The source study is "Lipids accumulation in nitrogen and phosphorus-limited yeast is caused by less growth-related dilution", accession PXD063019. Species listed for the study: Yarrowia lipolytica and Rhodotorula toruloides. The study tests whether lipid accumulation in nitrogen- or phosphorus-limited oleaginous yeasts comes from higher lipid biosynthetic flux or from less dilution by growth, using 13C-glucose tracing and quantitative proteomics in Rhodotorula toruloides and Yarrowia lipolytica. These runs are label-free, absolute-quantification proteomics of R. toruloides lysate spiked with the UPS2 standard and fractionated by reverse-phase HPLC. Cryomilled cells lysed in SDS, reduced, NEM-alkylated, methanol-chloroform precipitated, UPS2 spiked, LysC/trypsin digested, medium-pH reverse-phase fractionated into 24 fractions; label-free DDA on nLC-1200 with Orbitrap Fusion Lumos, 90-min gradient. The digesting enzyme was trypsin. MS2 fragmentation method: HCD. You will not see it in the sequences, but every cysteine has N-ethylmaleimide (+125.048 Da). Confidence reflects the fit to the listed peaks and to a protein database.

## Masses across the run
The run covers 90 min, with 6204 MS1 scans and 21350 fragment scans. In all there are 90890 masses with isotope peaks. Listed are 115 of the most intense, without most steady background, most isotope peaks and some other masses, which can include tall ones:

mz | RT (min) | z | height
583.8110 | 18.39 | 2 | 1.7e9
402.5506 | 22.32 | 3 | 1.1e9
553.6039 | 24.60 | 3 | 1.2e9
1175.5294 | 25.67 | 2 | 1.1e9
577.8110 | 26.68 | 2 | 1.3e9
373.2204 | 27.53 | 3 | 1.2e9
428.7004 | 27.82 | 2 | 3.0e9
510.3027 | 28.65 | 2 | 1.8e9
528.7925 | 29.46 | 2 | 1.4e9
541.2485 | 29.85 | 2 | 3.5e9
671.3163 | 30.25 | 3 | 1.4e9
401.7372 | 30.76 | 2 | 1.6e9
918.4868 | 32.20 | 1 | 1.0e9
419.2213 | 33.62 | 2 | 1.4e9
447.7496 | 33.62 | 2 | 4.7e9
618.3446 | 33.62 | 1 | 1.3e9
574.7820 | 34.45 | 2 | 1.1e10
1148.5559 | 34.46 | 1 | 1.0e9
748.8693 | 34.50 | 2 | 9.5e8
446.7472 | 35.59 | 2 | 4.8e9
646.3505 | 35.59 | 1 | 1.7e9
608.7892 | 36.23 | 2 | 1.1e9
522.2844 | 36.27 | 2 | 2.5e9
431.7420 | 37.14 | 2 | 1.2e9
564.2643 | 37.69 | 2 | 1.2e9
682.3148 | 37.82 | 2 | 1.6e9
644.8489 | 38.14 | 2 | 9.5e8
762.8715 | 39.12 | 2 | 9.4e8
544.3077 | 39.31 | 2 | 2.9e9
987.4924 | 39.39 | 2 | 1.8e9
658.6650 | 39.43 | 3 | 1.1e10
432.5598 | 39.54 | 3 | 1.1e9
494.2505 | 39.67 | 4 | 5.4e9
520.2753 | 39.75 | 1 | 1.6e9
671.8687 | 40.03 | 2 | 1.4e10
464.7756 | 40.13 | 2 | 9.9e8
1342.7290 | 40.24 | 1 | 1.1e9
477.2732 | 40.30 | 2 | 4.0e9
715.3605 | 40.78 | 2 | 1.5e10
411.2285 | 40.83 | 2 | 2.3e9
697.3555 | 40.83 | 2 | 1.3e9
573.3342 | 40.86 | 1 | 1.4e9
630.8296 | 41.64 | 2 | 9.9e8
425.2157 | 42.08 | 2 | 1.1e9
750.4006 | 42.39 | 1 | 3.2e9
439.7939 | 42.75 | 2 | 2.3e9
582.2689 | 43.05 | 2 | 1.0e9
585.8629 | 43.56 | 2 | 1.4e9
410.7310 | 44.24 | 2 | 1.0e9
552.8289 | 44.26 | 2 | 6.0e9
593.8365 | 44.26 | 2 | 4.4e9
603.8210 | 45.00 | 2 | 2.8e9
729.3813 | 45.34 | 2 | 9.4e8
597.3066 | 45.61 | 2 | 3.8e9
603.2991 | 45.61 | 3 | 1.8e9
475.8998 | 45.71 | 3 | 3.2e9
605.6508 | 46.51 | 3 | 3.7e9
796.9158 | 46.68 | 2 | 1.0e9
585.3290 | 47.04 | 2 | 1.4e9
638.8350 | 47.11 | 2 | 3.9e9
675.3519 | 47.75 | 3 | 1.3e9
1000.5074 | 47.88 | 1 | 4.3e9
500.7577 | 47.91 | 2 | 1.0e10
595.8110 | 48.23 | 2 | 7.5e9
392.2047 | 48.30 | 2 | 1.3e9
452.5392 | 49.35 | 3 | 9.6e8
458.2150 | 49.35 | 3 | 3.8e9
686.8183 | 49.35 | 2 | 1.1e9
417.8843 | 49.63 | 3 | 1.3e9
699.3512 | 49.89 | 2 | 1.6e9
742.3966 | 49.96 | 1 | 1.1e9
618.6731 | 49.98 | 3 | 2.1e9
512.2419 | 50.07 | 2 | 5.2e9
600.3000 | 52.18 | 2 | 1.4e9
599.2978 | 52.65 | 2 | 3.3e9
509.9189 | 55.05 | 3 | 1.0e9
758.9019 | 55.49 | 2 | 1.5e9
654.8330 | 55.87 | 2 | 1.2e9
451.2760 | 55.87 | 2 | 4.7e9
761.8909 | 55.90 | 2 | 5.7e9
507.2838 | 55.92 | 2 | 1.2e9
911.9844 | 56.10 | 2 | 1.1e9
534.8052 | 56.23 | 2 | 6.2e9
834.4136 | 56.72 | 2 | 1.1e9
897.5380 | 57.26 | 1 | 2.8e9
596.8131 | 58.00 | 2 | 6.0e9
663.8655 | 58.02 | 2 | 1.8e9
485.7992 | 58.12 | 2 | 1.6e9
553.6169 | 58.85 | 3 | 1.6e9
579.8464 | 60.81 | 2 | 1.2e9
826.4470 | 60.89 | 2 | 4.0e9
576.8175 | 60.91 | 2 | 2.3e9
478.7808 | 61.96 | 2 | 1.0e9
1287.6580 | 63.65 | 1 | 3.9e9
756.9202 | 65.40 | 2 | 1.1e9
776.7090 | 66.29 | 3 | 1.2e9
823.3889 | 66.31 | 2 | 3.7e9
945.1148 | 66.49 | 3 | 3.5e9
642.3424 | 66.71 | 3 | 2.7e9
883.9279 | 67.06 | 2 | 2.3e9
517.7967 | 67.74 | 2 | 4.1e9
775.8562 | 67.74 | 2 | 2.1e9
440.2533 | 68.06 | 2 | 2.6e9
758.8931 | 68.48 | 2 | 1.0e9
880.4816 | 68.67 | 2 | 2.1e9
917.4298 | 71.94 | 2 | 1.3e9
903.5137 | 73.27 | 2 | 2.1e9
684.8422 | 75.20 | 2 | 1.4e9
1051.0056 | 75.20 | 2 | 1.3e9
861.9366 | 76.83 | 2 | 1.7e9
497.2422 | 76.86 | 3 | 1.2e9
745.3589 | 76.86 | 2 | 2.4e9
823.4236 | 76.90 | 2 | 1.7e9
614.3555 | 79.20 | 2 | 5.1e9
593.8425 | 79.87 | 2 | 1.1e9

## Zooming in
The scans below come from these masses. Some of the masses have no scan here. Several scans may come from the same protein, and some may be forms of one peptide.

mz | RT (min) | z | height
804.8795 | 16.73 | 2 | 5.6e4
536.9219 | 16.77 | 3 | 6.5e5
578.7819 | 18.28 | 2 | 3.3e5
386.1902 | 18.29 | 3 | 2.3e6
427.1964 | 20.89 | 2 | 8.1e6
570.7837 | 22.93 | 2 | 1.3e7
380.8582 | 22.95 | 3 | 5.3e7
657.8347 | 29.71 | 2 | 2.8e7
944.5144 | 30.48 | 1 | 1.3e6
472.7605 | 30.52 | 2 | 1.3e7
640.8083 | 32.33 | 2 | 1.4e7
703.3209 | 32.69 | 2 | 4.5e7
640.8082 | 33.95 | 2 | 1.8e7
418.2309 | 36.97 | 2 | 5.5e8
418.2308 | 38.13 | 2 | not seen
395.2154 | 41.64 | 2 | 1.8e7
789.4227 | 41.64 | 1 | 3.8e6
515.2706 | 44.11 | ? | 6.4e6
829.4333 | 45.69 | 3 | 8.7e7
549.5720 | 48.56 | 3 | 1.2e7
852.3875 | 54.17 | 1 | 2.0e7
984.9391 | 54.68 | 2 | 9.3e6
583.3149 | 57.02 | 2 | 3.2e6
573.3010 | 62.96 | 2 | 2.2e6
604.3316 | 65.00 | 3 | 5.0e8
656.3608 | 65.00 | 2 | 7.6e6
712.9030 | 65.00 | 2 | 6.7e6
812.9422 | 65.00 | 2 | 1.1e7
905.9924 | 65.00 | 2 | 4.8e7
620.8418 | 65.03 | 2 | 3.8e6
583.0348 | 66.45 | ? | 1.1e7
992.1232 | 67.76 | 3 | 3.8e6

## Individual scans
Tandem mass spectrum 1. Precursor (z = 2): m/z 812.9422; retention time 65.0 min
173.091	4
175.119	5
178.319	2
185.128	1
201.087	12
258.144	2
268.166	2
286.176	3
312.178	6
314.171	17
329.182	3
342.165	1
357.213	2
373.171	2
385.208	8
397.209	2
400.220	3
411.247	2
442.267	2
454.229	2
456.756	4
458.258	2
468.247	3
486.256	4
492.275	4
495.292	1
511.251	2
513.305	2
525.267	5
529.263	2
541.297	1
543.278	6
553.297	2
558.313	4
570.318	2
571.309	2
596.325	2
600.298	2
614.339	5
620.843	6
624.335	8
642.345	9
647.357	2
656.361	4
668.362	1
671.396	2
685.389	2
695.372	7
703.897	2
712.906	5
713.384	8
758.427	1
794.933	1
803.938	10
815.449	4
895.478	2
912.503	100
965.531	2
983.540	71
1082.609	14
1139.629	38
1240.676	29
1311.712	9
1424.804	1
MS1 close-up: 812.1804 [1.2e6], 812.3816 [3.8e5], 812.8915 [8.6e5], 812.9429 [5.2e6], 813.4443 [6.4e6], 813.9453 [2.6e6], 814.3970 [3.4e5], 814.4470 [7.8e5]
Best match: AELATGVAPGSIFVHR [very high, 99%]
From: Carbonic anhydrase (RHTO0S_14e02124g, A0A061BHF2)
Ion assignments: 173.09 a2+; 175.12 y1+; 185.13 int LA; 201.09 b2+; 258.14 int TGV; 268.17 int VAP; 286.18 a3+; 312.18 y2+; 314.17 b3+; 329.18 int ATGV; 357.21 a4+; 385.21 b4+; 411.25 y3+; 456.76 y8++; 458.26 a5+; 468.25 b5-H2O+; 486.26 b5+; 492.28 y9++; 525.27 b6-H2O+; 543.28 b6+; 558.31 y4+; 570.32 y11++; 620.84 y12++; 624.34 b7-H2O+; 642.35 b7+; 647.36 y13-H2O++; 656.36 y13++; 671.40 y5+; 685.39 a8+; 695.37 b8-H2O+; 703.90 y14-H2O++; 712.91 y14++; 713.38 b8+; 758.43 y6+; 803.94 parent-H2O++; 815.45 y7+; 895.48 y8-NH3+; 912.50 y8+; 965.53 y9-H2O+; 983.54 y9+; 1082.61 y10+; 1139.63 y11+; 1240.68 y12+; 1311.71 y13+; 1424.80 y14+

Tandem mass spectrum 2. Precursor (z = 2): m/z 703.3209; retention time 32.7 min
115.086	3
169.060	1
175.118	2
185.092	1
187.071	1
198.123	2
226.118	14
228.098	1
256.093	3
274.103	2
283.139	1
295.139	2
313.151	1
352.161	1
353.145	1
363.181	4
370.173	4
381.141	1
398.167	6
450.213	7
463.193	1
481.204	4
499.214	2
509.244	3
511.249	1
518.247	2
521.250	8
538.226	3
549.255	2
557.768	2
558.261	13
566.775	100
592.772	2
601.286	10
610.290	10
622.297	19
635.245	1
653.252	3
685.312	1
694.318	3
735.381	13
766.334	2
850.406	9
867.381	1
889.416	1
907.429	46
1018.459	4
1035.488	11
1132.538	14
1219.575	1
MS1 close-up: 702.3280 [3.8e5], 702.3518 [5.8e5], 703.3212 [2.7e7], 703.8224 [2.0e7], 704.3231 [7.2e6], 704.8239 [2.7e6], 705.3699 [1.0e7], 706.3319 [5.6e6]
Best match: EGSPQGDITASGMR [very high, 99%]
From: alcohol dehydrogenase (FGENESH: predicted gene_7.349, A0A0K3CGK2)
Ion assignments: 169.06 b2-H2O+; 175.12 y1+; 185.09 int SP; 187.07 b2+; 198.12 int PQ-CO; 226.12 int PQ; 256.09 b3-H2O+; 274.10 b3+; 283.14 int PQG; 295.14 int SPQ-H2O; 313.15 int SPQ; 353.15 b4-H2O+; 363.18 y3+; 370.17 int GSPQ; 398.17 int PQGD; 450.21 y4+; 481.20 b5-H2O+; 499.21 b5+; 509.24 y10-H2O++; 511.25 int PQGDI; 518.25 y10++; 521.25 y5+; 538.23 b6-H2O+; 557.77 y11-H2O++; 558.26 y11-NH3++; 566.78 y11++; 601.29 y12-H2O++; 610.29 y12++; 622.30 y6+; 653.25 b7-H2O+; 694.32 parent-H2O++; 735.38 y7+; 766.33 b8-H2O+; 850.41 y8+; 867.38 b9-H2O+; 889.42 y9-H2O+; 907.43 y9+; 1018.46 y10-NH3+; 1035.49 y10+; 1132.54 y11+; 1219.58 y12+

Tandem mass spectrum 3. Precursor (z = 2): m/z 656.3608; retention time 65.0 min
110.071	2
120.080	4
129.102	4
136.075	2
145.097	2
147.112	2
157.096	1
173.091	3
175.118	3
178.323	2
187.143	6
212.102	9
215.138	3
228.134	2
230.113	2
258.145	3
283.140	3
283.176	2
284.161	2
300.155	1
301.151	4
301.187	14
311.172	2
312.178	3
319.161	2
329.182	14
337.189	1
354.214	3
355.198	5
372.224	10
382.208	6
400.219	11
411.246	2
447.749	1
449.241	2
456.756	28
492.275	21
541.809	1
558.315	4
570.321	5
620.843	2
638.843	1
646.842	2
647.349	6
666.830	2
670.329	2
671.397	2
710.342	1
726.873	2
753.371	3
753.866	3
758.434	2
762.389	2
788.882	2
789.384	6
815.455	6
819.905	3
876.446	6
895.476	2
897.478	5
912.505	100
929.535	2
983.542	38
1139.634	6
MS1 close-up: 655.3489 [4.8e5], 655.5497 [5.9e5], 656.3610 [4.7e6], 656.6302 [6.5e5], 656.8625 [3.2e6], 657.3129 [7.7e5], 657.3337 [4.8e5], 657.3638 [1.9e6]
Against scan 1, the neutral mass is about 313.16 Da lighter. The two peak together, so the shorter may have broken off the longer in the ion source. Recurring here: that scan's y7+, y8+, y8++, y9+, y9++, y11+, y11++ and y12++. Shifted by that mass: that scan's b5+ to 173.09 (b2+ here), b6+ to 230.11 (b3+ here), b7+ to 329.18 (b4+ here), b8+ to 400.22 (b5+ here).
Best match: ATGVAPGSIFVHR [very high, 99%]
From: Carbonic anhydrase (RHTO0S_14e02124g, A0A061BHF2)
Ion assignments: 110.07 imm H; 120.08 imm F; 129.10 int GV-CO; 145.10 a2+; 157.10 int GV; 173.09 b2+; 175.12 y1+; 212.10 b3-H2O+; 228.13 int GVA; 230.11 b3+; 258.15 int TGV; 301.19 a4+; 311.17 b4-H2O+; 312.18 y2+; 329.18 b4+; 355.20 int PGSI; 372.22 a5+; 382.21 b5-H2O+; 400.22 b5+; 411.25 y3+; 447.75 y8-H2O++; 456.76 y8++; 492.28 y9++; 541.81 y10++; 558.32 y4+; 570.32 y11++; 620.84 y12++; 671.40 y5+; 758.43 y6+; 815.46 y7+; 895.48 y8-NH3+; 912.51 y8+; 983.54 y9+; 1139.63 y11+

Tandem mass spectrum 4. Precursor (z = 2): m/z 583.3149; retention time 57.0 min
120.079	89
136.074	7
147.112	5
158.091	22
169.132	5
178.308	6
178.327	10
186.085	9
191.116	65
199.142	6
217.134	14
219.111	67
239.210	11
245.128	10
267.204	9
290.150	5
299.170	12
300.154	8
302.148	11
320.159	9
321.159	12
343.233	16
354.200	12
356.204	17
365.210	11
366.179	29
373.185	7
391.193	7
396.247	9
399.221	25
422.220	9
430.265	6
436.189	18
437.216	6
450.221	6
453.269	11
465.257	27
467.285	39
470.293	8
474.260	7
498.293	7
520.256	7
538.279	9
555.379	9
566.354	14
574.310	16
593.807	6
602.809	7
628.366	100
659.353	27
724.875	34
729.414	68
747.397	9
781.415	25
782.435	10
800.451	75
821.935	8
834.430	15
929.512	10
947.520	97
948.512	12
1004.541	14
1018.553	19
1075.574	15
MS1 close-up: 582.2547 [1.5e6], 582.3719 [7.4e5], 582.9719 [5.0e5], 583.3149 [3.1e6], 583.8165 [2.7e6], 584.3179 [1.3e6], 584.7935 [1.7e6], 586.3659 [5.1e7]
Best match: FAFATPTSPVK [very high, 99%]
From: alcohol dehydrogenase (FGENESH: predicted gene_7.349, A0A0K3CGK2)
Ion assignments: 120.08 imm F; 147.11 y1+; 191.12 a2+; 219.11 b2+; 290.15 int AFA; 300.15 int TPT; 302.15 int FAT-H2O; 320.16 int FAT; 343.23 y3+; 356.20 y7-H2O++; 365.21 y7++; 366.18 b3+; 430.27 y4+; 437.22 b4+; 465.26 y9-H2O++; 474.26 y9++; 520.26 b5-H2O+; 574.31 parent-H2O++; 628.37 y6+; 729.41 y7+; 782.44 y8-H2O+; 800.45 y8+; 929.51 y9-H2O+; 947.52 y9+; 1018.55 y10+

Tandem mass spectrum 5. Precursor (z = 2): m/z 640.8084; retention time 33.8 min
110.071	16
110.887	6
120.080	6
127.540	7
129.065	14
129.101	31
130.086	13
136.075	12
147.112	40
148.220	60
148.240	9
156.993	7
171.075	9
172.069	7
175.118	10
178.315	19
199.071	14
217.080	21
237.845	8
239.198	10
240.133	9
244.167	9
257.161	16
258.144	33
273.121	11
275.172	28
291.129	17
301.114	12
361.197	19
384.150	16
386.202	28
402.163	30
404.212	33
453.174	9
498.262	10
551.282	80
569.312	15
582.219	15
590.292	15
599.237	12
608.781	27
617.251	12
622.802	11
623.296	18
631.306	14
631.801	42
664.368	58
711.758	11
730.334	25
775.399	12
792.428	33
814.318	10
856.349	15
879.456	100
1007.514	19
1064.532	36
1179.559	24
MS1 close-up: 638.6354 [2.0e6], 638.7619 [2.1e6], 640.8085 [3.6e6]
Best match: TDGQSQIFEQK [very high, 99%]
From: RHTO0S12e01816g1_1 (RHTO0S_12e01816g, A0A061BEB3)
Ion assignments: 120.08 imm F; 129.10 y1-H2O+; 130.09 y1-NH3+; 147.11 y1+; 199.07 b2-H2O+; 217.08 b2+; 257.16 y2-H2O+; 258.14 y2-NH3+; 273.12 int GQS; 275.17 y2+; 301.11 int DGQ; 384.15 b4-H2O+; 386.20 y3-H2O+; 402.16 b4+; 404.21 y3+; 551.28 y4+; 590.29 y10++; 599.24 b6-H2O+; 617.25 b6+; 631.80 parent-H2O++; 664.37 y5+; 730.33 b7+; 775.40 y6-NH3+; 792.43 y6+; 879.46 y7+; 1007.51 y8+; 1064.53 y9+; 1179.56 y10+

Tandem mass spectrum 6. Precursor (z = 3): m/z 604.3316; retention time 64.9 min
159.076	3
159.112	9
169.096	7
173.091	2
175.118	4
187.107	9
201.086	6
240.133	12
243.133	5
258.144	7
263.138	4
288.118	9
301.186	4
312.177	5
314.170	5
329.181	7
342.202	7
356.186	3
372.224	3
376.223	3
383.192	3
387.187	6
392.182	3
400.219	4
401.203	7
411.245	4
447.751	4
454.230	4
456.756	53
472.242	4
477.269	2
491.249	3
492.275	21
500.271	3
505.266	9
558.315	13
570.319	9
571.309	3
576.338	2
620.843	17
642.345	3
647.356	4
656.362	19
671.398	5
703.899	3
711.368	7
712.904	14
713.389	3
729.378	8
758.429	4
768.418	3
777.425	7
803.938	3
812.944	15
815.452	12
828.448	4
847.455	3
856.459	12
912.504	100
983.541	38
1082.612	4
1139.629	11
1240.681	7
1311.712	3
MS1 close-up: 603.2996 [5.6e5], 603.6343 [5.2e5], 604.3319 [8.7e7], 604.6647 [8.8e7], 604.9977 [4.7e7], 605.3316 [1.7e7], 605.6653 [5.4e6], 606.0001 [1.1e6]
Relative to scan 1, the neutral mass is about 186.10 Da heavier. The two peak together, so the shorter may have broken off the longer in the ion source. Recurring here: scan 1's y10+, y11+, y11++, y12+, y12++, y13+, y13++ and y14++. Shifted by that mass: that scan's b2+ to 387.19 (b4+ here), b3+ to 500.27 (b5+ here), b4+ to 571.31 (b6+ here), b6+ to 729.38 (b8+ here), b7+ to 828.45 (b9+ here).
Best match: VSAELATGVAPGSIFVHR [very high, 99%]
From: Carbonic anhydrase (RHTO0S_14e02124g, A0A061BHF2)
Ion assignments: 159.08 int SA; 159.11 a2+; 169.10 b2-H2O+; 173.09 int AT; 175.12 y1+; 187.11 b2+; 201.09 int AE; 240.13 b3-H2O+; 243.13 int EL; 258.14 b3+; 288.12 int SAE; 312.18 y2+; 314.17 int AEL; 329.18 int ATGV; 387.19 b4+; 401.20 int SAEL; 411.25 y3+; 447.75 y8-H2O++; 456.76 y8++; 492.28 y9++; 500.27 b5+; 558.32 y4+; 570.32 y11++; 571.31 b6+; 620.84 y12++; 647.36 y13-H2O++; 656.36 y13++; 671.40 y5+; 703.90 y14-H2O++; 711.37 b8-H2O+; 712.90 y14++; 729.38 b8+; 758.43 y6+; 768.42 y15-H2O++; 777.43 y15++; 803.94 y16-H2O++; 812.94 y16++; 815.45 y7+; 828.45 b9+; 847.46 y17-H2O++; 856.46 y17++; 912.50 y8+; 983.54 y9+; 1082.61 y10+; 1139.63 y11+; 1240.68 y12+; 1311.71 y13+

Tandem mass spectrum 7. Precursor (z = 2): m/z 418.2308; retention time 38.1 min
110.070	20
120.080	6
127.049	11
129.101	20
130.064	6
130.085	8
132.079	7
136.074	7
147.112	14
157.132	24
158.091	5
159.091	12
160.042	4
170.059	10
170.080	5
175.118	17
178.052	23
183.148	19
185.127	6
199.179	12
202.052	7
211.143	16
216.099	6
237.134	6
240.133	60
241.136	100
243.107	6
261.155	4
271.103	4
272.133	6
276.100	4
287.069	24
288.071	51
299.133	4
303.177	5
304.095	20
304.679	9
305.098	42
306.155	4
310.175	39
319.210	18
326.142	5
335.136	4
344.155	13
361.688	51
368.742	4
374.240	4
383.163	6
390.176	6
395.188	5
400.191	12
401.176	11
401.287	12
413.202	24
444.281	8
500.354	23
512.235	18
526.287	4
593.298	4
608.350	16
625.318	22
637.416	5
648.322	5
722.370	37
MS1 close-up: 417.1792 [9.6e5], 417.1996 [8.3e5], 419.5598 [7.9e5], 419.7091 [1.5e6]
Best match: LPLSDYK [low, 50%] / IPLSDYK [low, 50%]
From: Alpha-ketoglutarate-dependent dioxygenase AlkB-like domain-containing protein (Rt10032_c02g0890, A0A511K949)
Ion assignments for the leading candidate: 129.10 y1-H2O+; 130.09 y1-NH3+; 136.07 imm Y; 147.11 y1+; 183.15 a2+; 211.14 b2+; 310.18 y2+; 361.69 y6++; 413.20 int PLSD; 512.24 y4+; 526.29 b5+; 625.32 y5+; 722.37 y6+

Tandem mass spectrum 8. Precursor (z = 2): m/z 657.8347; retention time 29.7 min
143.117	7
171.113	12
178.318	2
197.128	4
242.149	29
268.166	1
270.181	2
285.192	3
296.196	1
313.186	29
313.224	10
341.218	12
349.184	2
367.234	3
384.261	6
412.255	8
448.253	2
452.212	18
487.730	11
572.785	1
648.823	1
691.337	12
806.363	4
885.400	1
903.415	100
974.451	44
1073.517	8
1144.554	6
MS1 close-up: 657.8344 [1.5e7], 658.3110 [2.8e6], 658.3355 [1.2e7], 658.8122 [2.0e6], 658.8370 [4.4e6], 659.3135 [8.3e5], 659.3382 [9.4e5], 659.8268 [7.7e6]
Best match: VAAVAPDGGEVSSR [very high, 99%]
From: BY PROTMAP: gi|472586439|gb|EMS23967.1| GDP/GTP exchange factor Sec2p [Rhodosporidium toruloides NP11] gi|647397472|emb|CDR40493.1| RHTO0S05e04192g1_1 [Rhodosporidium toruloides] (FGENESH: predicted gene_6.368, A0A0K3CGD4)
Ion assignments: 143.12 a2+; 171.11 b2+; 242.15 b3+; 268.17 int VAP; 313.19 int AAVA; 313.22 a4+; 341.22 b4+; 349.18 y3+; 384.26 a5+; 412.26 b5+; 448.25 y4+; 452.21 y9++; 487.73 y10++; 572.79 y12++; 691.34 y7+; 806.36 y8+; 885.40 y9-H2O+; 903.42 y9+; 974.45 y10+; 1073.52 y11+; 1144.55 y12+

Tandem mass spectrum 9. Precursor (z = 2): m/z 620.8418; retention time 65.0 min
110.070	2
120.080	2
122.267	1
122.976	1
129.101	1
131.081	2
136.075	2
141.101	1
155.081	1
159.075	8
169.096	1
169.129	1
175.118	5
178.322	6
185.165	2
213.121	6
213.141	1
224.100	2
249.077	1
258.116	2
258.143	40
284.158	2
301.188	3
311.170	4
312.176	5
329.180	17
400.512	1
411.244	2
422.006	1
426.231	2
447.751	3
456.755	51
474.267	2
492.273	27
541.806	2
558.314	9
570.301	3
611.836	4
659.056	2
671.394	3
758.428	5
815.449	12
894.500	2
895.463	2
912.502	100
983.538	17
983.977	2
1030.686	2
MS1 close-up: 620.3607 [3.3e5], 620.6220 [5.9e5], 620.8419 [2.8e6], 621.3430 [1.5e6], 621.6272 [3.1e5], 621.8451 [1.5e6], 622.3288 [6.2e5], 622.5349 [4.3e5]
Relative to scan 3, this peptide measures about 71.04 Da lighter. The two peak together, so the shorter may have broken off the longer in the ion source. Recurring here: that scan's y5+, y6+, y7+, y8+, y8++, y9+, y9++ and y10++. Shifted by that mass: scan 3's b3+ to 159.08 (b2+ here), b4+ to 258.14 (b3+ here), b5+ to 329.18 (b4+ here).
Best match: TGVAPGSIFVHR [very high, 99%]
From: Carbonic anhydrase (RHTO0S_14e02124g, A0A061BHF2)
Ion assignments: 110.07 imm H; 120.08 imm F; 131.08 a2+; 141.10 int AP-CO; 155.08 int PG; 159.08 b2+; 169.10 int AP; 175.12 y1+; 258.14 b3+; 301.19 a4+; 311.17 b4-H2O+; 312.18 y2+; 329.18 b4+; 411.24 y3+; 426.23 b5+; 447.75 y8-H2O++; 456.76 y8++; 492.27 y9++; 541.81 y10++; 558.31 y4+; 611.84 parent-H2O++; 671.39 y5+; 758.43 y6+; 815.45 y7+; 912.50 y8+; 983.54 y9+

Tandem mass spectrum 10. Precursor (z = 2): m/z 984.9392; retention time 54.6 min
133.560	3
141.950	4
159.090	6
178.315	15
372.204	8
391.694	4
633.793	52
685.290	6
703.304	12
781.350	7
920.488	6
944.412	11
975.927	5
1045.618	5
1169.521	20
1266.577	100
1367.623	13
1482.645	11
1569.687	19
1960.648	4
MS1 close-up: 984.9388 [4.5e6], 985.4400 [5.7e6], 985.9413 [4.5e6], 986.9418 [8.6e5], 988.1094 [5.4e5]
Best match: GVGWSDTPPGAYSTSEMAR [high, 90%]
From: Alpha/Beta hydrolase fold (FGENESH: predicted gene_15.133, A0A0K3CUN3)
Ion assignments: 159.09 imm W; 633.79 y12++; 685.29 b7-H2O+; 703.30 b7+; 781.35 y7+; 944.41 y8+; 975.93 parent-H2O++; 1169.52 y11+; 1266.58 y12+; 1367.62 y13+; 1482.65 y14+; 1569.69 y15+

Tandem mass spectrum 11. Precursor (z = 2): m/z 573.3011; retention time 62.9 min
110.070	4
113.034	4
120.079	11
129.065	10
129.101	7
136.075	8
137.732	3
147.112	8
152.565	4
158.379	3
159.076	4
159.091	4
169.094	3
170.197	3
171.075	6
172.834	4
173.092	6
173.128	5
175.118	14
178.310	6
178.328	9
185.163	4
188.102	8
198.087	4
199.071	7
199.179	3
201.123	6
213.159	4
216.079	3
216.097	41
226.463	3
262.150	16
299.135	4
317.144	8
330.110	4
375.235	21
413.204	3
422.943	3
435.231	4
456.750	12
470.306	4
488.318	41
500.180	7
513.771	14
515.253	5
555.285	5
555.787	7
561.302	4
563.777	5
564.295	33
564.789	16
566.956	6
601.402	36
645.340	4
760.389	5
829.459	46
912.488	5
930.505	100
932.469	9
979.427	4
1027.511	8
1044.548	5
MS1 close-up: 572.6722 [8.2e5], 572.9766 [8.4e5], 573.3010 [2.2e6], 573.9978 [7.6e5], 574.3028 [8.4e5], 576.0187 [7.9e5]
Best match: TNTCILLSR [very high, 99%]
From: Other/SCY1 protein kinase (AAT19DRAFT_15193, A0A2T0A6T6)
Ion assignments: 173.13 int LS-CO; 175.12 y1+; 188.10 a2+; 198.09 b2-H2O+; 199.07 b2-NH3+; 201.12 int LS; 216.10 b2+; 262.15 y2+; 299.14 b3-H2O+; 317.14 b3+; 330.11 int TC; 375.24 y3+; 456.75 y7-H2O++; 470.31 y4-H2O+; 488.32 y4+; 513.77 y8-H2O++; 564.30 parent-H2O++; 564.79 parent-NH3++; 601.40 y5+; 829.46 y6+; 912.49 y7-H2O+; 930.51 y7+; 1027.51 y8-NH3+; 1044.55 y8+

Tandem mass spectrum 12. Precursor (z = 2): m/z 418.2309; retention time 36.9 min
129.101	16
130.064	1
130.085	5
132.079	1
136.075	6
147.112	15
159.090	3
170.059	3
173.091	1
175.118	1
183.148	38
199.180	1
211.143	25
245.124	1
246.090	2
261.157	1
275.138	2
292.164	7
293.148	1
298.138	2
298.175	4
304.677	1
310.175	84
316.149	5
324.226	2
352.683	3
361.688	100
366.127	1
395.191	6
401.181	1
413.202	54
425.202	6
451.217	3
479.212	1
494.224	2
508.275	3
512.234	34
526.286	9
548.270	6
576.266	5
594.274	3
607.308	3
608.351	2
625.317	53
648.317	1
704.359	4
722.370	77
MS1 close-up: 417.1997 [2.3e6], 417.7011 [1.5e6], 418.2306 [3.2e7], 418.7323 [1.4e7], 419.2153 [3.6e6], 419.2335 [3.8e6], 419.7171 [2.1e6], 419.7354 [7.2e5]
Best match: LPLSDYK [low, 50%] / IPLSDYK [low, 50%]
From: Alpha-ketoglutarate-dependent dioxygenase AlkB-like domain-containing protein (Rt10032_c02g0890, A0A511K949)
Ion assignments for the leading candidate: 129.10 y1-H2O+; 130.09 y1-NH3+; 136.08 imm Y; 147.11 y1+; 183.15 a2+; 211.14 b2+; 292.16 y2-H2O+; 293.15 y2-NH3+; 298.14 int LSD-H2O; 298.18 int PLS; 310.18 y2+; 316.15 int LSD; 324.23 b3+; 352.68 y6-H2O++; 361.69 y6++; 366.13 int SDY; 413.20 int PLSD; 425.20 y3+; 479.21 int LSDY; 494.22 y4-H2O+; 508.28 b5-H2O+; 512.23 y4+; 526.29 b5+; 576.27 int PLSDY; 607.31 y5-H2O+; 625.32 y5+; 704.36 y6-H2O+; 722.37 y6+

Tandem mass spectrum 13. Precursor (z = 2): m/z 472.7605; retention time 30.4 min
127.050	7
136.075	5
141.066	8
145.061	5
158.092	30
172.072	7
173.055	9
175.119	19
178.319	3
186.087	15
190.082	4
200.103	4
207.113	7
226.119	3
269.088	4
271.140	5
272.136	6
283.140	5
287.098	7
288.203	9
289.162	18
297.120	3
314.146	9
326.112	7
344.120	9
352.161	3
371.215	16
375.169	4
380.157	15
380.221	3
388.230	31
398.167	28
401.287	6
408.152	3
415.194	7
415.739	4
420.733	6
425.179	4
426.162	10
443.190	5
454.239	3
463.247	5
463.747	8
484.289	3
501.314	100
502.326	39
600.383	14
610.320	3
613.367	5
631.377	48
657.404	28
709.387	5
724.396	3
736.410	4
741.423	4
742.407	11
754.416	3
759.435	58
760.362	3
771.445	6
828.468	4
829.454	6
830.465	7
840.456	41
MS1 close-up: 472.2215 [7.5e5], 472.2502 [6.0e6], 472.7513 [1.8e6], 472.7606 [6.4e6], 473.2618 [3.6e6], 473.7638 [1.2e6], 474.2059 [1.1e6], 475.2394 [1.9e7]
Best match: NAQETLIR [very high, 99%]
From: BY PROTMAP: gi|342321207|gb|EGU13142.1| Mitochondrial outer membrane protein IML2 [Rhodotorula glutinis ATCC 204091] (FGENESH: predicted gene_12.109, A0A0K3CM87)
Ion assignments: 158.09 a2+; 175.12 y1+; 186.09 b2+; 288.20 y2+; 297.12 b3-NH3+; 314.15 b3+; 371.22 y6-H2O++; 380.22 y6++; 401.29 y3+; 415.19 a4+; 415.74 y7++; 425.18 b4-H2O+; 426.16 b4-NH3+; 443.19 b4+; 613.37 y5-H2O+; 631.38 y5+; 741.42 y6-H2O+; 742.41 y6-NH3+; 759.44 y6+; 830.47 y7+

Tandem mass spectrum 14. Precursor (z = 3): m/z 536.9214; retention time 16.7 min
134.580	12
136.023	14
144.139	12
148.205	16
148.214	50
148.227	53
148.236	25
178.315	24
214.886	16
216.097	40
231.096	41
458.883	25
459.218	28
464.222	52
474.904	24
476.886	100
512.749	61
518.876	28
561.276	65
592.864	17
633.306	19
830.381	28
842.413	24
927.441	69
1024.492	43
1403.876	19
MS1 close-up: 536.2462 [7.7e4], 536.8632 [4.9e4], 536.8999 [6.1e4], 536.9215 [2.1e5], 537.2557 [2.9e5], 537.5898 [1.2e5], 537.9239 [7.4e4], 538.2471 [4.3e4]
Best match: SQQSGPPPPGGHYSGR [high, 90%]
From: BY PROTMAP: gi|472582131|gb|EMS19833.1| COPII-coated vesicle protein SurF4/Erv29 [Rhodosporidium toruloides NP11] gi|647394276|emb|CDR35504.1| RHTO0S01e00826g1_1 [Rhodosporidium toruloides] (FGENESH: predicted gene_10.316, A0A0K3CKY0)
Ion assignments: 216.10 b2+; 464.22 y9++; 512.75 y10++; 561.28 y11++; 633.31 y13++; 830.38 y8+; 927.44 y9+; 1024.49 y10+

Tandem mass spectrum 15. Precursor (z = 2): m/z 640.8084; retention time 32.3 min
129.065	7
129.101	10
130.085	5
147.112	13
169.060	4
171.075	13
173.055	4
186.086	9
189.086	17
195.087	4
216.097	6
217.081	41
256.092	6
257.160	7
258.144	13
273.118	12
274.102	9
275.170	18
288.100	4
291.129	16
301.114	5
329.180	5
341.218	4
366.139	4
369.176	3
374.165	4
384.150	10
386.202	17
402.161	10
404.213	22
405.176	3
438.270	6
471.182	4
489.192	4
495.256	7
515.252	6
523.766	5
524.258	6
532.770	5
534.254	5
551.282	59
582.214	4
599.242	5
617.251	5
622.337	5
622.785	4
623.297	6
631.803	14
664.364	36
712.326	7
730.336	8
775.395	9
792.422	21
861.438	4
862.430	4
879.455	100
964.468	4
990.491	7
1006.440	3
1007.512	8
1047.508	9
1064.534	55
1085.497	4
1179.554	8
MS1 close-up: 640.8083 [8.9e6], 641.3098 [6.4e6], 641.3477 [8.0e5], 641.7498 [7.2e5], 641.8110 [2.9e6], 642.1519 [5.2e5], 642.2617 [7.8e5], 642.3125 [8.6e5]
Same precursor as scan 5, but 2 min earlier. Shared peaks include that scan's y3+, y4+, y5+, y6+, y7+, y8+, y9+ and y10+.
Best match: TDGQSQIFEQK [very high, 99%]
From: RHTO0S12e01816g1_1 (RHTO0S_12e01816g, A0A061BEB3)
Ion assignments: 129.10 y1-H2O+; 130.09 y1-NH3+; 147.11 y1+; 173.06 int DG; 186.09 int GQ; 189.09 a2+; 216.10 int QS; 217.08 b2+; 256.09 b3-H2O+; 257.16 y2-H2O+; 258.14 y2-NH3+; 273.12 int GQS; 274.10 b3+; 275.17 y2+; 301.11 int DGQ; 329.18 int SQI; 374.17 a4+; 384.15 b4-H2O+; 386.20 y3-H2O+; 402.16 b4+; 404.21 y3+; 405.18 int FEQ; 471.18 b5-H2O+; 489.19 b5+; 495.26 y8-H2O++; 523.77 y9-H2O++; 524.26 y9-NH3++; 532.77 y9++; 534.25 y4-NH3+; 551.28 y4+; 599.24 b6-H2O+; 617.25 b6+; 631.80 parent-H2O++; 664.36 y5+; 712.33 b7-H2O+; 730.34 b7+; 775.40 y6-NH3+; 792.42 y6+; 861.44 y7-H2O+; 862.43 y7-NH3+; 879.46 y7+; 990.49 y8-NH3+; 1006.44 b9+; 1007.51 y8+; 1047.51 y9-NH3+; 1064.53 y9+; 1179.55 y10+

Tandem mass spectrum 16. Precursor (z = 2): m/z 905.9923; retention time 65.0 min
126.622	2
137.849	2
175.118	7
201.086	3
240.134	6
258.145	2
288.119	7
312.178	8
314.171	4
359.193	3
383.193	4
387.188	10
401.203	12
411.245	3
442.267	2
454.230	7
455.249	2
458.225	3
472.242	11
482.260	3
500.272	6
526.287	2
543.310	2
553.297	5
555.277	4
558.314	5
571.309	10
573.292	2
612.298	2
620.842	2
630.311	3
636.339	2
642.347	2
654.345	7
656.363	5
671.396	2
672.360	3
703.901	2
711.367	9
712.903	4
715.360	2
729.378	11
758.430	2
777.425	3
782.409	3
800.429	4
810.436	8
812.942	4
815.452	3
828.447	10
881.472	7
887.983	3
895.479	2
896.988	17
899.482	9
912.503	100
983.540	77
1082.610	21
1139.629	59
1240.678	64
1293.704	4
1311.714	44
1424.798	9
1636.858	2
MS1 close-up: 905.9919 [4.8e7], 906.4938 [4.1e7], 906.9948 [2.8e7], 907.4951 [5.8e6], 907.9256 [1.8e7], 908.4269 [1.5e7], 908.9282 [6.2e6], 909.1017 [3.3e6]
Same neutral mass as scan 6, in a different charge state and at about the same time. The peaks in common include scan 6's y11+, y12+, y12++, y13+, y13++, y14++, y15++ and y16++.
Best match: VSAELATGVAPGSIFVHR [very high, 99%]
From: Carbonic anhydrase (RHTO0S_14e02124g, A0A061BHF2)
Ion assignments: 175.12 y1+; 201.09 int AE; 240.13 b3-H2O+; 258.15 b3+; 288.12 int SAE; 312.18 y2+; 314.17 int AEL; 359.19 a4+; 387.19 b4+; 401.20 int SAEL; 411.25 y3+; 482.26 b5-H2O+; 500.27 b5+; 543.31 a6+; 553.30 b6-H2O+; 558.31 y4+; 571.31 b6+; 620.84 y12++; 654.35 b7-H2O+; 656.36 y13++; 671.40 y5+; 672.36 b7+; 703.90 y14-H2O++; 711.37 b8-H2O+; 712.90 y14++; 729.38 b8+; 758.43 y6+; 777.43 y15++; 810.44 b9-H2O+; 812.94 y16++; 815.45 y7+; 828.45 b9+; 881.47 b10-H2O+; 895.48 y8-NH3+; 896.99 parent-H2O++; 899.48 b10+; 912.50 y8+; 983.54 y9+; 1082.61 y10+; 1139.63 y11+; 1240.68 y12+; 1293.70 y13-H2O+; 1311.71 y13+; 1424.80 y14+; 1636.86 b17+

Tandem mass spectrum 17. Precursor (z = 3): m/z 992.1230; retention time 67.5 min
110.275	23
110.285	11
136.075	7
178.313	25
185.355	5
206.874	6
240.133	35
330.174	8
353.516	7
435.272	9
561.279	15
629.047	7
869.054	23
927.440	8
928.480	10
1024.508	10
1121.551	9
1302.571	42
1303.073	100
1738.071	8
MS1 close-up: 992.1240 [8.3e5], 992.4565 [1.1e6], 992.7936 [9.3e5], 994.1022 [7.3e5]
Compared with scan 14, this peptide measures about 1365.60 Da heavier. Recurring here: scan 14's y9+, y10+ and y11++.
Best match: ASVIPPYMMNDFSQQSGPPPPGGHYSGR [low, 60%]
From: BY PROTMAP: gi|472582131|gb|EMS19833.1| COPII-coated vesicle protein SurF4/Erv29 [Rhodosporidium toruloides NP11] gi|647394276|emb|CDR35504.1| RHTO0S01e00826g1_1 [Rhodosporidium toruloides] (FGENESH: predicted gene_10.316, A0A0K3CKY0), if the peptide is right
Ion assignments: 136.08 imm Y; 240.13 b3-H2O+; 561.28 y11++; 927.44 y9+; 1024.51 y10+; 1121.55 y11+; 1302.57 y24++; 1303.07 y24++ iso1

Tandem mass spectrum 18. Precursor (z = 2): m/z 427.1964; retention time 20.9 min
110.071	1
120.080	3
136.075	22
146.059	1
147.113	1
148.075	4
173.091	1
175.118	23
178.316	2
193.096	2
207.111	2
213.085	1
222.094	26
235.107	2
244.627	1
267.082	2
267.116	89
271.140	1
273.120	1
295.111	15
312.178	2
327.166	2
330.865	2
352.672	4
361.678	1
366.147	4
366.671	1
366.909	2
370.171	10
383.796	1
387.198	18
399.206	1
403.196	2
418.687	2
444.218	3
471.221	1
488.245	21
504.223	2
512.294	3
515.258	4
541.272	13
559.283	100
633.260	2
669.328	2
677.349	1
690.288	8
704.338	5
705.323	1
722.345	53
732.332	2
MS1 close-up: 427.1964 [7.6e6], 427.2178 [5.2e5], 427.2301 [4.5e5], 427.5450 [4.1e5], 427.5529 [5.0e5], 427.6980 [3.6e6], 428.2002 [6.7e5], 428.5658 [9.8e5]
Best match: MYATPDR [very high, 99%]
From: Other/SCY1 protein kinase (AAT19DRAFT_15193, A0A2T0A6T6)
Ion assignments: 136.08 imm Y; 173.09 int AT; 175.12 y1+; 207.11 int YA-CO; 213.09 int PD; 235.11 int YA; 244.63 y4++; 267.12 a2+; 271.14 y5-H2O++; 273.12 y2-NH3+; 295.11 b2+; 352.67 y6-H2O++; 361.68 y6++; 366.15 b3+; 370.17 y3-NH3+; 387.20 y3+; 418.69 parent-NH3++; 471.22 y4-NH3+; 488.25 y4+; 541.27 y5-H2O+; 559.28 y5+; 704.34 y6-H2O+; 705.32 y6-NH3+; 722.35 y6+

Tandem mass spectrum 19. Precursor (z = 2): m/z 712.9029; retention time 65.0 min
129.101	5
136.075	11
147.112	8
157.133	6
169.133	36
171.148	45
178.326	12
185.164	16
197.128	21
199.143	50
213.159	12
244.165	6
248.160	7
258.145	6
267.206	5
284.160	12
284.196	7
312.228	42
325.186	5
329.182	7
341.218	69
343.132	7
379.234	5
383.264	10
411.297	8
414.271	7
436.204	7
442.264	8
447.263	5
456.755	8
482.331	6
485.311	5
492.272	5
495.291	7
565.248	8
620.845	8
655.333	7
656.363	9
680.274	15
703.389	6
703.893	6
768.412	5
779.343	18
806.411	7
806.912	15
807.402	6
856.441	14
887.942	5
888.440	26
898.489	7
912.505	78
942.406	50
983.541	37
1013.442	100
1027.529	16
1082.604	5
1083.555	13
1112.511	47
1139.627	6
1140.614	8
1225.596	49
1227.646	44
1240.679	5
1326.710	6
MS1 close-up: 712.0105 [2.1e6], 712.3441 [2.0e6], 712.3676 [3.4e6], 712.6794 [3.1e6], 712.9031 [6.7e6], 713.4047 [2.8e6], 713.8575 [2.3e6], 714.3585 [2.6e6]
Compared with scan 3, the neutral mass is about 113.08 Da heavier. The two peak together, so the shorter may have broken off the longer in the ion source. Shared peaks include scan 3's y8+, y8++, y9+, y9++, y11+ and y12++. Moved by the same mass: scan 3's b4+ to 442.26 (b5+ here).
Best match: LATGVAPGSIFVHR [high, 90%]
From: Carbonic anhydrase (RHTO0S_14e02124g, A0A061BHF2)
Ion assignments: 157.13 a2+; 325.19 b4-H2O+; 414.27 a5+; 442.26 b5+; 456.76 y8++; 492.27 y9++; 495.29 b6-H2O+; 620.85 y12++; 656.36 y13++; 703.89 parent-H2O++; 912.51 y8+; 983.54 y9+; 1082.60 y10+; 1139.63 y11+; 1240.68 y12+

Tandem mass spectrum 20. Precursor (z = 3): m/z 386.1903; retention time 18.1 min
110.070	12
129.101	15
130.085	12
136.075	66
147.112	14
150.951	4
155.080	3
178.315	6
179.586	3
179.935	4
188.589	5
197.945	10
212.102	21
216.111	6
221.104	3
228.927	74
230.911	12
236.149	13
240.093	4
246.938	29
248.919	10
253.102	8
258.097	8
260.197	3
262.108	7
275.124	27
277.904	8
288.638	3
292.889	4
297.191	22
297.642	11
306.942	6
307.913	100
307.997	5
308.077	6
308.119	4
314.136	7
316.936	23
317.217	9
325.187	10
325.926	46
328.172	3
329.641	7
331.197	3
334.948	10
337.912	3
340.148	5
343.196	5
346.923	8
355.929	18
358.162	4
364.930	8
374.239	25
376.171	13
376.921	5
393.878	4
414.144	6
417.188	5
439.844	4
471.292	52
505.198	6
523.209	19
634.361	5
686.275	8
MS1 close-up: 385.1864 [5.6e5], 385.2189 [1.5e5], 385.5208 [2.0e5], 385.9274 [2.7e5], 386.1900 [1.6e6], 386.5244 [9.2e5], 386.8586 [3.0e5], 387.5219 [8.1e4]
Best match: HHTM[Oxidation]YPGGLK [very high, 99%]
From: 50S ribosomal protein L13 (FGENESH: predicted gene_17.177, A0A0K3CR35)
Ion assignments: 110.07 imm H; 129.10 y1-H2O+; 130.09 y1-NH3+; 136.08 imm Y; 147.11 y1+; 179.59 b3-H2O++; 188.59 b3++; 212.10 int PGG; 236.15 y5++; 253.10 b4-H2O++; 260.20 y2+; 262.11 b4++; 275.12 b2+; 317.22 y3+; 325.19 int PGGL; 358.16 b3-H2O+; 374.24 y4+; 376.17 b3+; 471.29 y5+; 505.20 b4-H2O+; 523.21 b4+; 634.36 y6+; 686.28 b5+

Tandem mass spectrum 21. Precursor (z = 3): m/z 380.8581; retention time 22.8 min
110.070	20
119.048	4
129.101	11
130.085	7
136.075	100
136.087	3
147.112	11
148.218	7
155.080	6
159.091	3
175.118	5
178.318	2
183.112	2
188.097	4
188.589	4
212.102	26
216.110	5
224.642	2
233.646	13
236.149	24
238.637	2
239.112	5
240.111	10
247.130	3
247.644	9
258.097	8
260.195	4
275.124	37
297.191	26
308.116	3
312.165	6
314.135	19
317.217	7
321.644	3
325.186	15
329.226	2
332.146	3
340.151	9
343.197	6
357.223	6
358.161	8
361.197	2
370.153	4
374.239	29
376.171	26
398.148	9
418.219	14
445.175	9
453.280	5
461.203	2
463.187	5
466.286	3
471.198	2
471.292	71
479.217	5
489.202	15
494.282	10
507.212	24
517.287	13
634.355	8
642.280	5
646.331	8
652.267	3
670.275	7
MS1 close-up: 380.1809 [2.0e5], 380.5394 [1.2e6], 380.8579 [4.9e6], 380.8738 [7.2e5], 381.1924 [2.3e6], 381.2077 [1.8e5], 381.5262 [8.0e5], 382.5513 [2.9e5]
Compared with scan 20, this peptide measures about 16.00 Da lighter. The peaks in common include that scan's b3++, y1+, y2+, y3+, y4+, y5+, y5++ and y6+. Shifted by that mass: scan 20's b4+ to 507.21, b5+ to 670.28.
Best match: HHTMYPGGLK [very high, 99%]
From: 50S ribosomal protein L13 (FGENESH: predicted gene_17.177, A0A0K3CR35)
Ion assignments: 110.07 imm H; 129.10 y1-H2O+; 130.09 y1-NH3+; 136.08 imm Y; 147.11 y1+; 155.08 int PG; 188.59 b3++; 212.10 int PGG; 236.15 y5++; 239.11 int HT; 247.13 a2+; 260.20 y2+; 275.12 b2+; 317.22 y3+; 325.19 int PGGL; 358.16 b3-H2O+; 370.15 int HTM; 374.24 y4+; 376.17 b3+; 471.29 y5+; 479.22 a4+; 489.20 b4-H2O+; 507.21 b4+; 634.36 y6+; 642.28 a5+; 652.27 b5-H2O+; 670.28 b5+

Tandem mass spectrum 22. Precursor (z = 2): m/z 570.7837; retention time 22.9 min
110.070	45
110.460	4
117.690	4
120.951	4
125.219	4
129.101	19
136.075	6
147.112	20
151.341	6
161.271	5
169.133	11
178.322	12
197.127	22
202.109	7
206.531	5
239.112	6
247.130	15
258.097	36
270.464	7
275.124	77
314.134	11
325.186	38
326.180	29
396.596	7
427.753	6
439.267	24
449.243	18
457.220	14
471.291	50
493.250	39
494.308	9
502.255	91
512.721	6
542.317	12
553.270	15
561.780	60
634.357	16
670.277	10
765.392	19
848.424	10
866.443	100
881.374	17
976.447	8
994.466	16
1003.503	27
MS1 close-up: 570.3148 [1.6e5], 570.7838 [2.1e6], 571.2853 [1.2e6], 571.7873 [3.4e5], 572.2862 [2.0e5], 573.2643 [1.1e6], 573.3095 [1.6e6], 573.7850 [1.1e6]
Same neutral mass as scan 21, in a different charge state and at about the same time. Recurring here: scan 21's b2+, b5+, y1+, y5+ and y6+.
Best match: HHTMYPGGLK [high, 95%]
From: 50S ribosomal protein L13 (FGENESH: predicted gene_17.177, A0A0K3CR35)
Ion assignments: 110.07 imm H; 129.10 y1-H2O+; 136.08 imm Y; 147.11 y1+; 239.11 int HT; 247.13 a2+; 275.12 b2+; 325.19 int PGGL; 471.29 y5+; 493.25 y9-H2O++; 502.26 y9++; 561.78 parent-H2O++; 634.36 y6+; 670.28 b5+; 765.39 y7+; 848.42 y8-H2O+; 866.44 y8+; 881.37 b8+; 976.45 b9-H2O+; 994.47 b9+; 1003.50 y9+

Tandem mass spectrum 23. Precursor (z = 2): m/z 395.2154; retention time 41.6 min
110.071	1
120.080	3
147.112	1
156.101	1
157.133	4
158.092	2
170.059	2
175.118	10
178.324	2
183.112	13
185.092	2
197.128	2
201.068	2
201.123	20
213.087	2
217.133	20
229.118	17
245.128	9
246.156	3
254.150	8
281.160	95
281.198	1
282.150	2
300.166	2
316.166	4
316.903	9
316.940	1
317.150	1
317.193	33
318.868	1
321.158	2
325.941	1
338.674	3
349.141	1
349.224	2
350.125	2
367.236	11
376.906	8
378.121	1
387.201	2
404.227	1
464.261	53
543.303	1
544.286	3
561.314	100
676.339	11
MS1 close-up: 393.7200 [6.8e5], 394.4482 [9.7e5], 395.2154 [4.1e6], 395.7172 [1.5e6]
Best match: IDPFAAR [very high, 99%]
From: Other/SCY1 protein kinase (AAT19DRAFT_15193, A0A2T0A6T6)
Ion assignments: 120.08 imm F; 158.09 y1-NH3+; 175.12 y1+; 185.09 int DP-CO; 201.12 a2+; 213.09 int DP; 217.13 int PF-CO; 229.12 b2+; 245.13 int PF; 246.16 y2+; 281.16 y5++; 300.17 y3-NH3+; 316.17 int PFA; 317.19 y3+; 338.67 y6++; 387.20 int PFAA; 464.26 y4+; 561.31 y5+; 676.34 y6+

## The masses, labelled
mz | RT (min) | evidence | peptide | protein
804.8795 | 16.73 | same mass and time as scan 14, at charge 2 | SQQSGPPPPGGHYSGR | BY PROTMAP: gi|472582131|gb|EMS19833.1| COPII-coated vesicle protein SurF4/Erv29 [Rhodosporidium toruloides NP11] gi|647394276|emb|CDR35504.1| RHTO0S01e00826g1_1 [Rhodosporidium toruloides] (A0A0K3CKY0)
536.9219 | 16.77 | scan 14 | SQQSGPPPPGGHYSGR | BY PROTMAP: gi|472582131|gb|EMS19833.1| COPII-coated vesicle protein SurF4/Erv29 [Rhodosporidium toruloides NP11] gi|647394276|emb|CDR35504.1| RHTO0S01e00826g1_1 [Rhodosporidium toruloides] (A0A0K3CKY0)
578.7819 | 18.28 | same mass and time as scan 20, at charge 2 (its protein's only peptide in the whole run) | HHTM[Oxidation]YPGGLK | 50S ribosomal protein L13 (A0A0K3CR35) (rests on one peptide)
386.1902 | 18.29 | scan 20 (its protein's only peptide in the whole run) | HHTM[Oxidation]YPGGLK | 50S ribosomal protein L13 (A0A0K3CR35) (rests on one peptide)
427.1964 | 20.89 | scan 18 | MYATPDR | Other/SCY1 protein kinase (A0A2T0A6T6)
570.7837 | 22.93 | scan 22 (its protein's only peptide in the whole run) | HHTMYPGGLK | 50S ribosomal protein L13 (A0A0K3CR35) (rests on one peptide)
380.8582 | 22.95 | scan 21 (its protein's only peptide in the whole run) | HHTMYPGGLK | 50S ribosomal protein L13 (A0A0K3CR35) (rests on one peptide)
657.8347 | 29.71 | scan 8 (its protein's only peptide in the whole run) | VAAVAPDGGEVSSR | BY PROTMAP: gi|472586439|gb|EMS23967.1| GDP/GTP exchange factor Sec2p [Rhodosporidium toruloides NP11] gi|647397472|emb|CDR40493.1| RHTO0S05e04192g1_1 [Rhodosporidium toruloides] (A0A0K3CGD4) (rests on one peptide)
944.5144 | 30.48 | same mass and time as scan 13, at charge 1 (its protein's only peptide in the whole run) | NAQETLIR | BY PROTMAP: gi|342321207|gb|EGU13142.1| Mitochondrial outer membrane protein IML2 [Rhodotorula glutinis ATCC 204091] (A0A0K3CM87) (rests on one peptide)
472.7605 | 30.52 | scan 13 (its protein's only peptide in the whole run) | NAQETLIR | BY PROTMAP: gi|342321207|gb|EGU13142.1| Mitochondrial outer membrane protein IML2 [Rhodotorula glutinis ATCC 204091] (A0A0K3CM87) (rests on one peptide)
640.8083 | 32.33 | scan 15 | TDGQSQIFEQK | RHTO0S12e01816g1_1 (A0A061BEB3)
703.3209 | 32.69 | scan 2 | EGSPQGDITASGMR | alcohol dehydrogenase (A0A0K3CGK2)
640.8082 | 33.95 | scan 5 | TDGQSQIFEQK | RHTO0S12e01816g1_1 (A0A061BEB3)
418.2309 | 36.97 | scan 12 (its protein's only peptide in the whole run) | LPLSDYK (I or L uncertain) | Alpha-ketoglutarate-dependent dioxygenase AlkB-like domain-containing protein (A0A511K949) (rests on one peptide)
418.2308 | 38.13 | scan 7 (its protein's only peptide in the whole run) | LPLSDYK (I or L uncertain) | Alpha-ketoglutarate-dependent dioxygenase AlkB-like domain-containing protein (A0A511K949) (rests on one peptide)
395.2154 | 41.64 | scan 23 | IDPFAAR | Other/SCY1 protein kinase (A0A2T0A6T6)
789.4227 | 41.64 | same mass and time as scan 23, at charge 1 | IDPFAAR | Other/SCY1 protein kinase (A0A2T0A6T6)
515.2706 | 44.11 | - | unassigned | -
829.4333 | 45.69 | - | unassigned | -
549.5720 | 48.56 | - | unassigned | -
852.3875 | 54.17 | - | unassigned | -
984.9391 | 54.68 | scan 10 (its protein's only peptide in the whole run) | GVGWSDTPPGAYSTSEMAR | Alpha/Beta hydrolase fold (A0A0K3CUN3) (rests on one peptide)
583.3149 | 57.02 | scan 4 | FAFATPTSPVK | alcohol dehydrogenase (A0A0K3CGK2)
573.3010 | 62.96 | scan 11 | TNTCILLSR | Other/SCY1 protein kinase (A0A2T0A6T6)
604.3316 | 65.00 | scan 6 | VSAELATGVAPGSIFVHR | Carbonic anhydrase (A0A061BHF2)
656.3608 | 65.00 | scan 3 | ATGVAPGSIFVHR | Carbonic anhydrase (A0A061BHF2)
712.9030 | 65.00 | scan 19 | LATGVAPGSIFVHR | Carbonic anhydrase (A0A061BHF2)
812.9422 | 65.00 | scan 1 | AELATGVAPGSIFVHR | Carbonic anhydrase (A0A061BHF2)
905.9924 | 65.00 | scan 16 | VSAELATGVAPGSIFVHR | Carbonic anhydrase (A0A061BHF2)
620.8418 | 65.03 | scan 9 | TGVAPGSIFVHR | Carbonic anhydrase (A0A061BHF2)
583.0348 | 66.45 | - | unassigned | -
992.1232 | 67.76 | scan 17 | ASVIPPYMMNDFSQQSGPPPPGGHYSGR (uncertain) | BY PROTMAP: gi|472582131|gb|EMS19833.1| COPII-coated vesicle protein SurF4/Erv29 [Rhodosporidium toruloides NP11] gi|647394276|emb|CDR35504.1| RHTO0S01e00826g1_1 [Rhodosporidium toruloides] (A0A0K3CKY0), if the peptide is right

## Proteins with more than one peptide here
- Scans 1, 3, 6, 9, 16 and 19: 5 peptides of Carbonic anhydrase (RHTO0S_14e02124g, A0A061BHF2). These scans cover residues 51-68 of its 243 residues.
- Scans 2 and 4: 2 peptides of alcohol dehydrogenase (FGENESH: predicted gene_7.349, A0A0K3CGK2). These scans cover residues 130-143 and 2718-2728 of its 2991 residues.
- Scans 11, 18 and 23: 3 peptides of Other/SCY1 protein kinase (AAT19DRAFT_15193, A0A2T0A6T6). These scans cover residues 411-417, 499-507 and 733-739 of its 986 residues.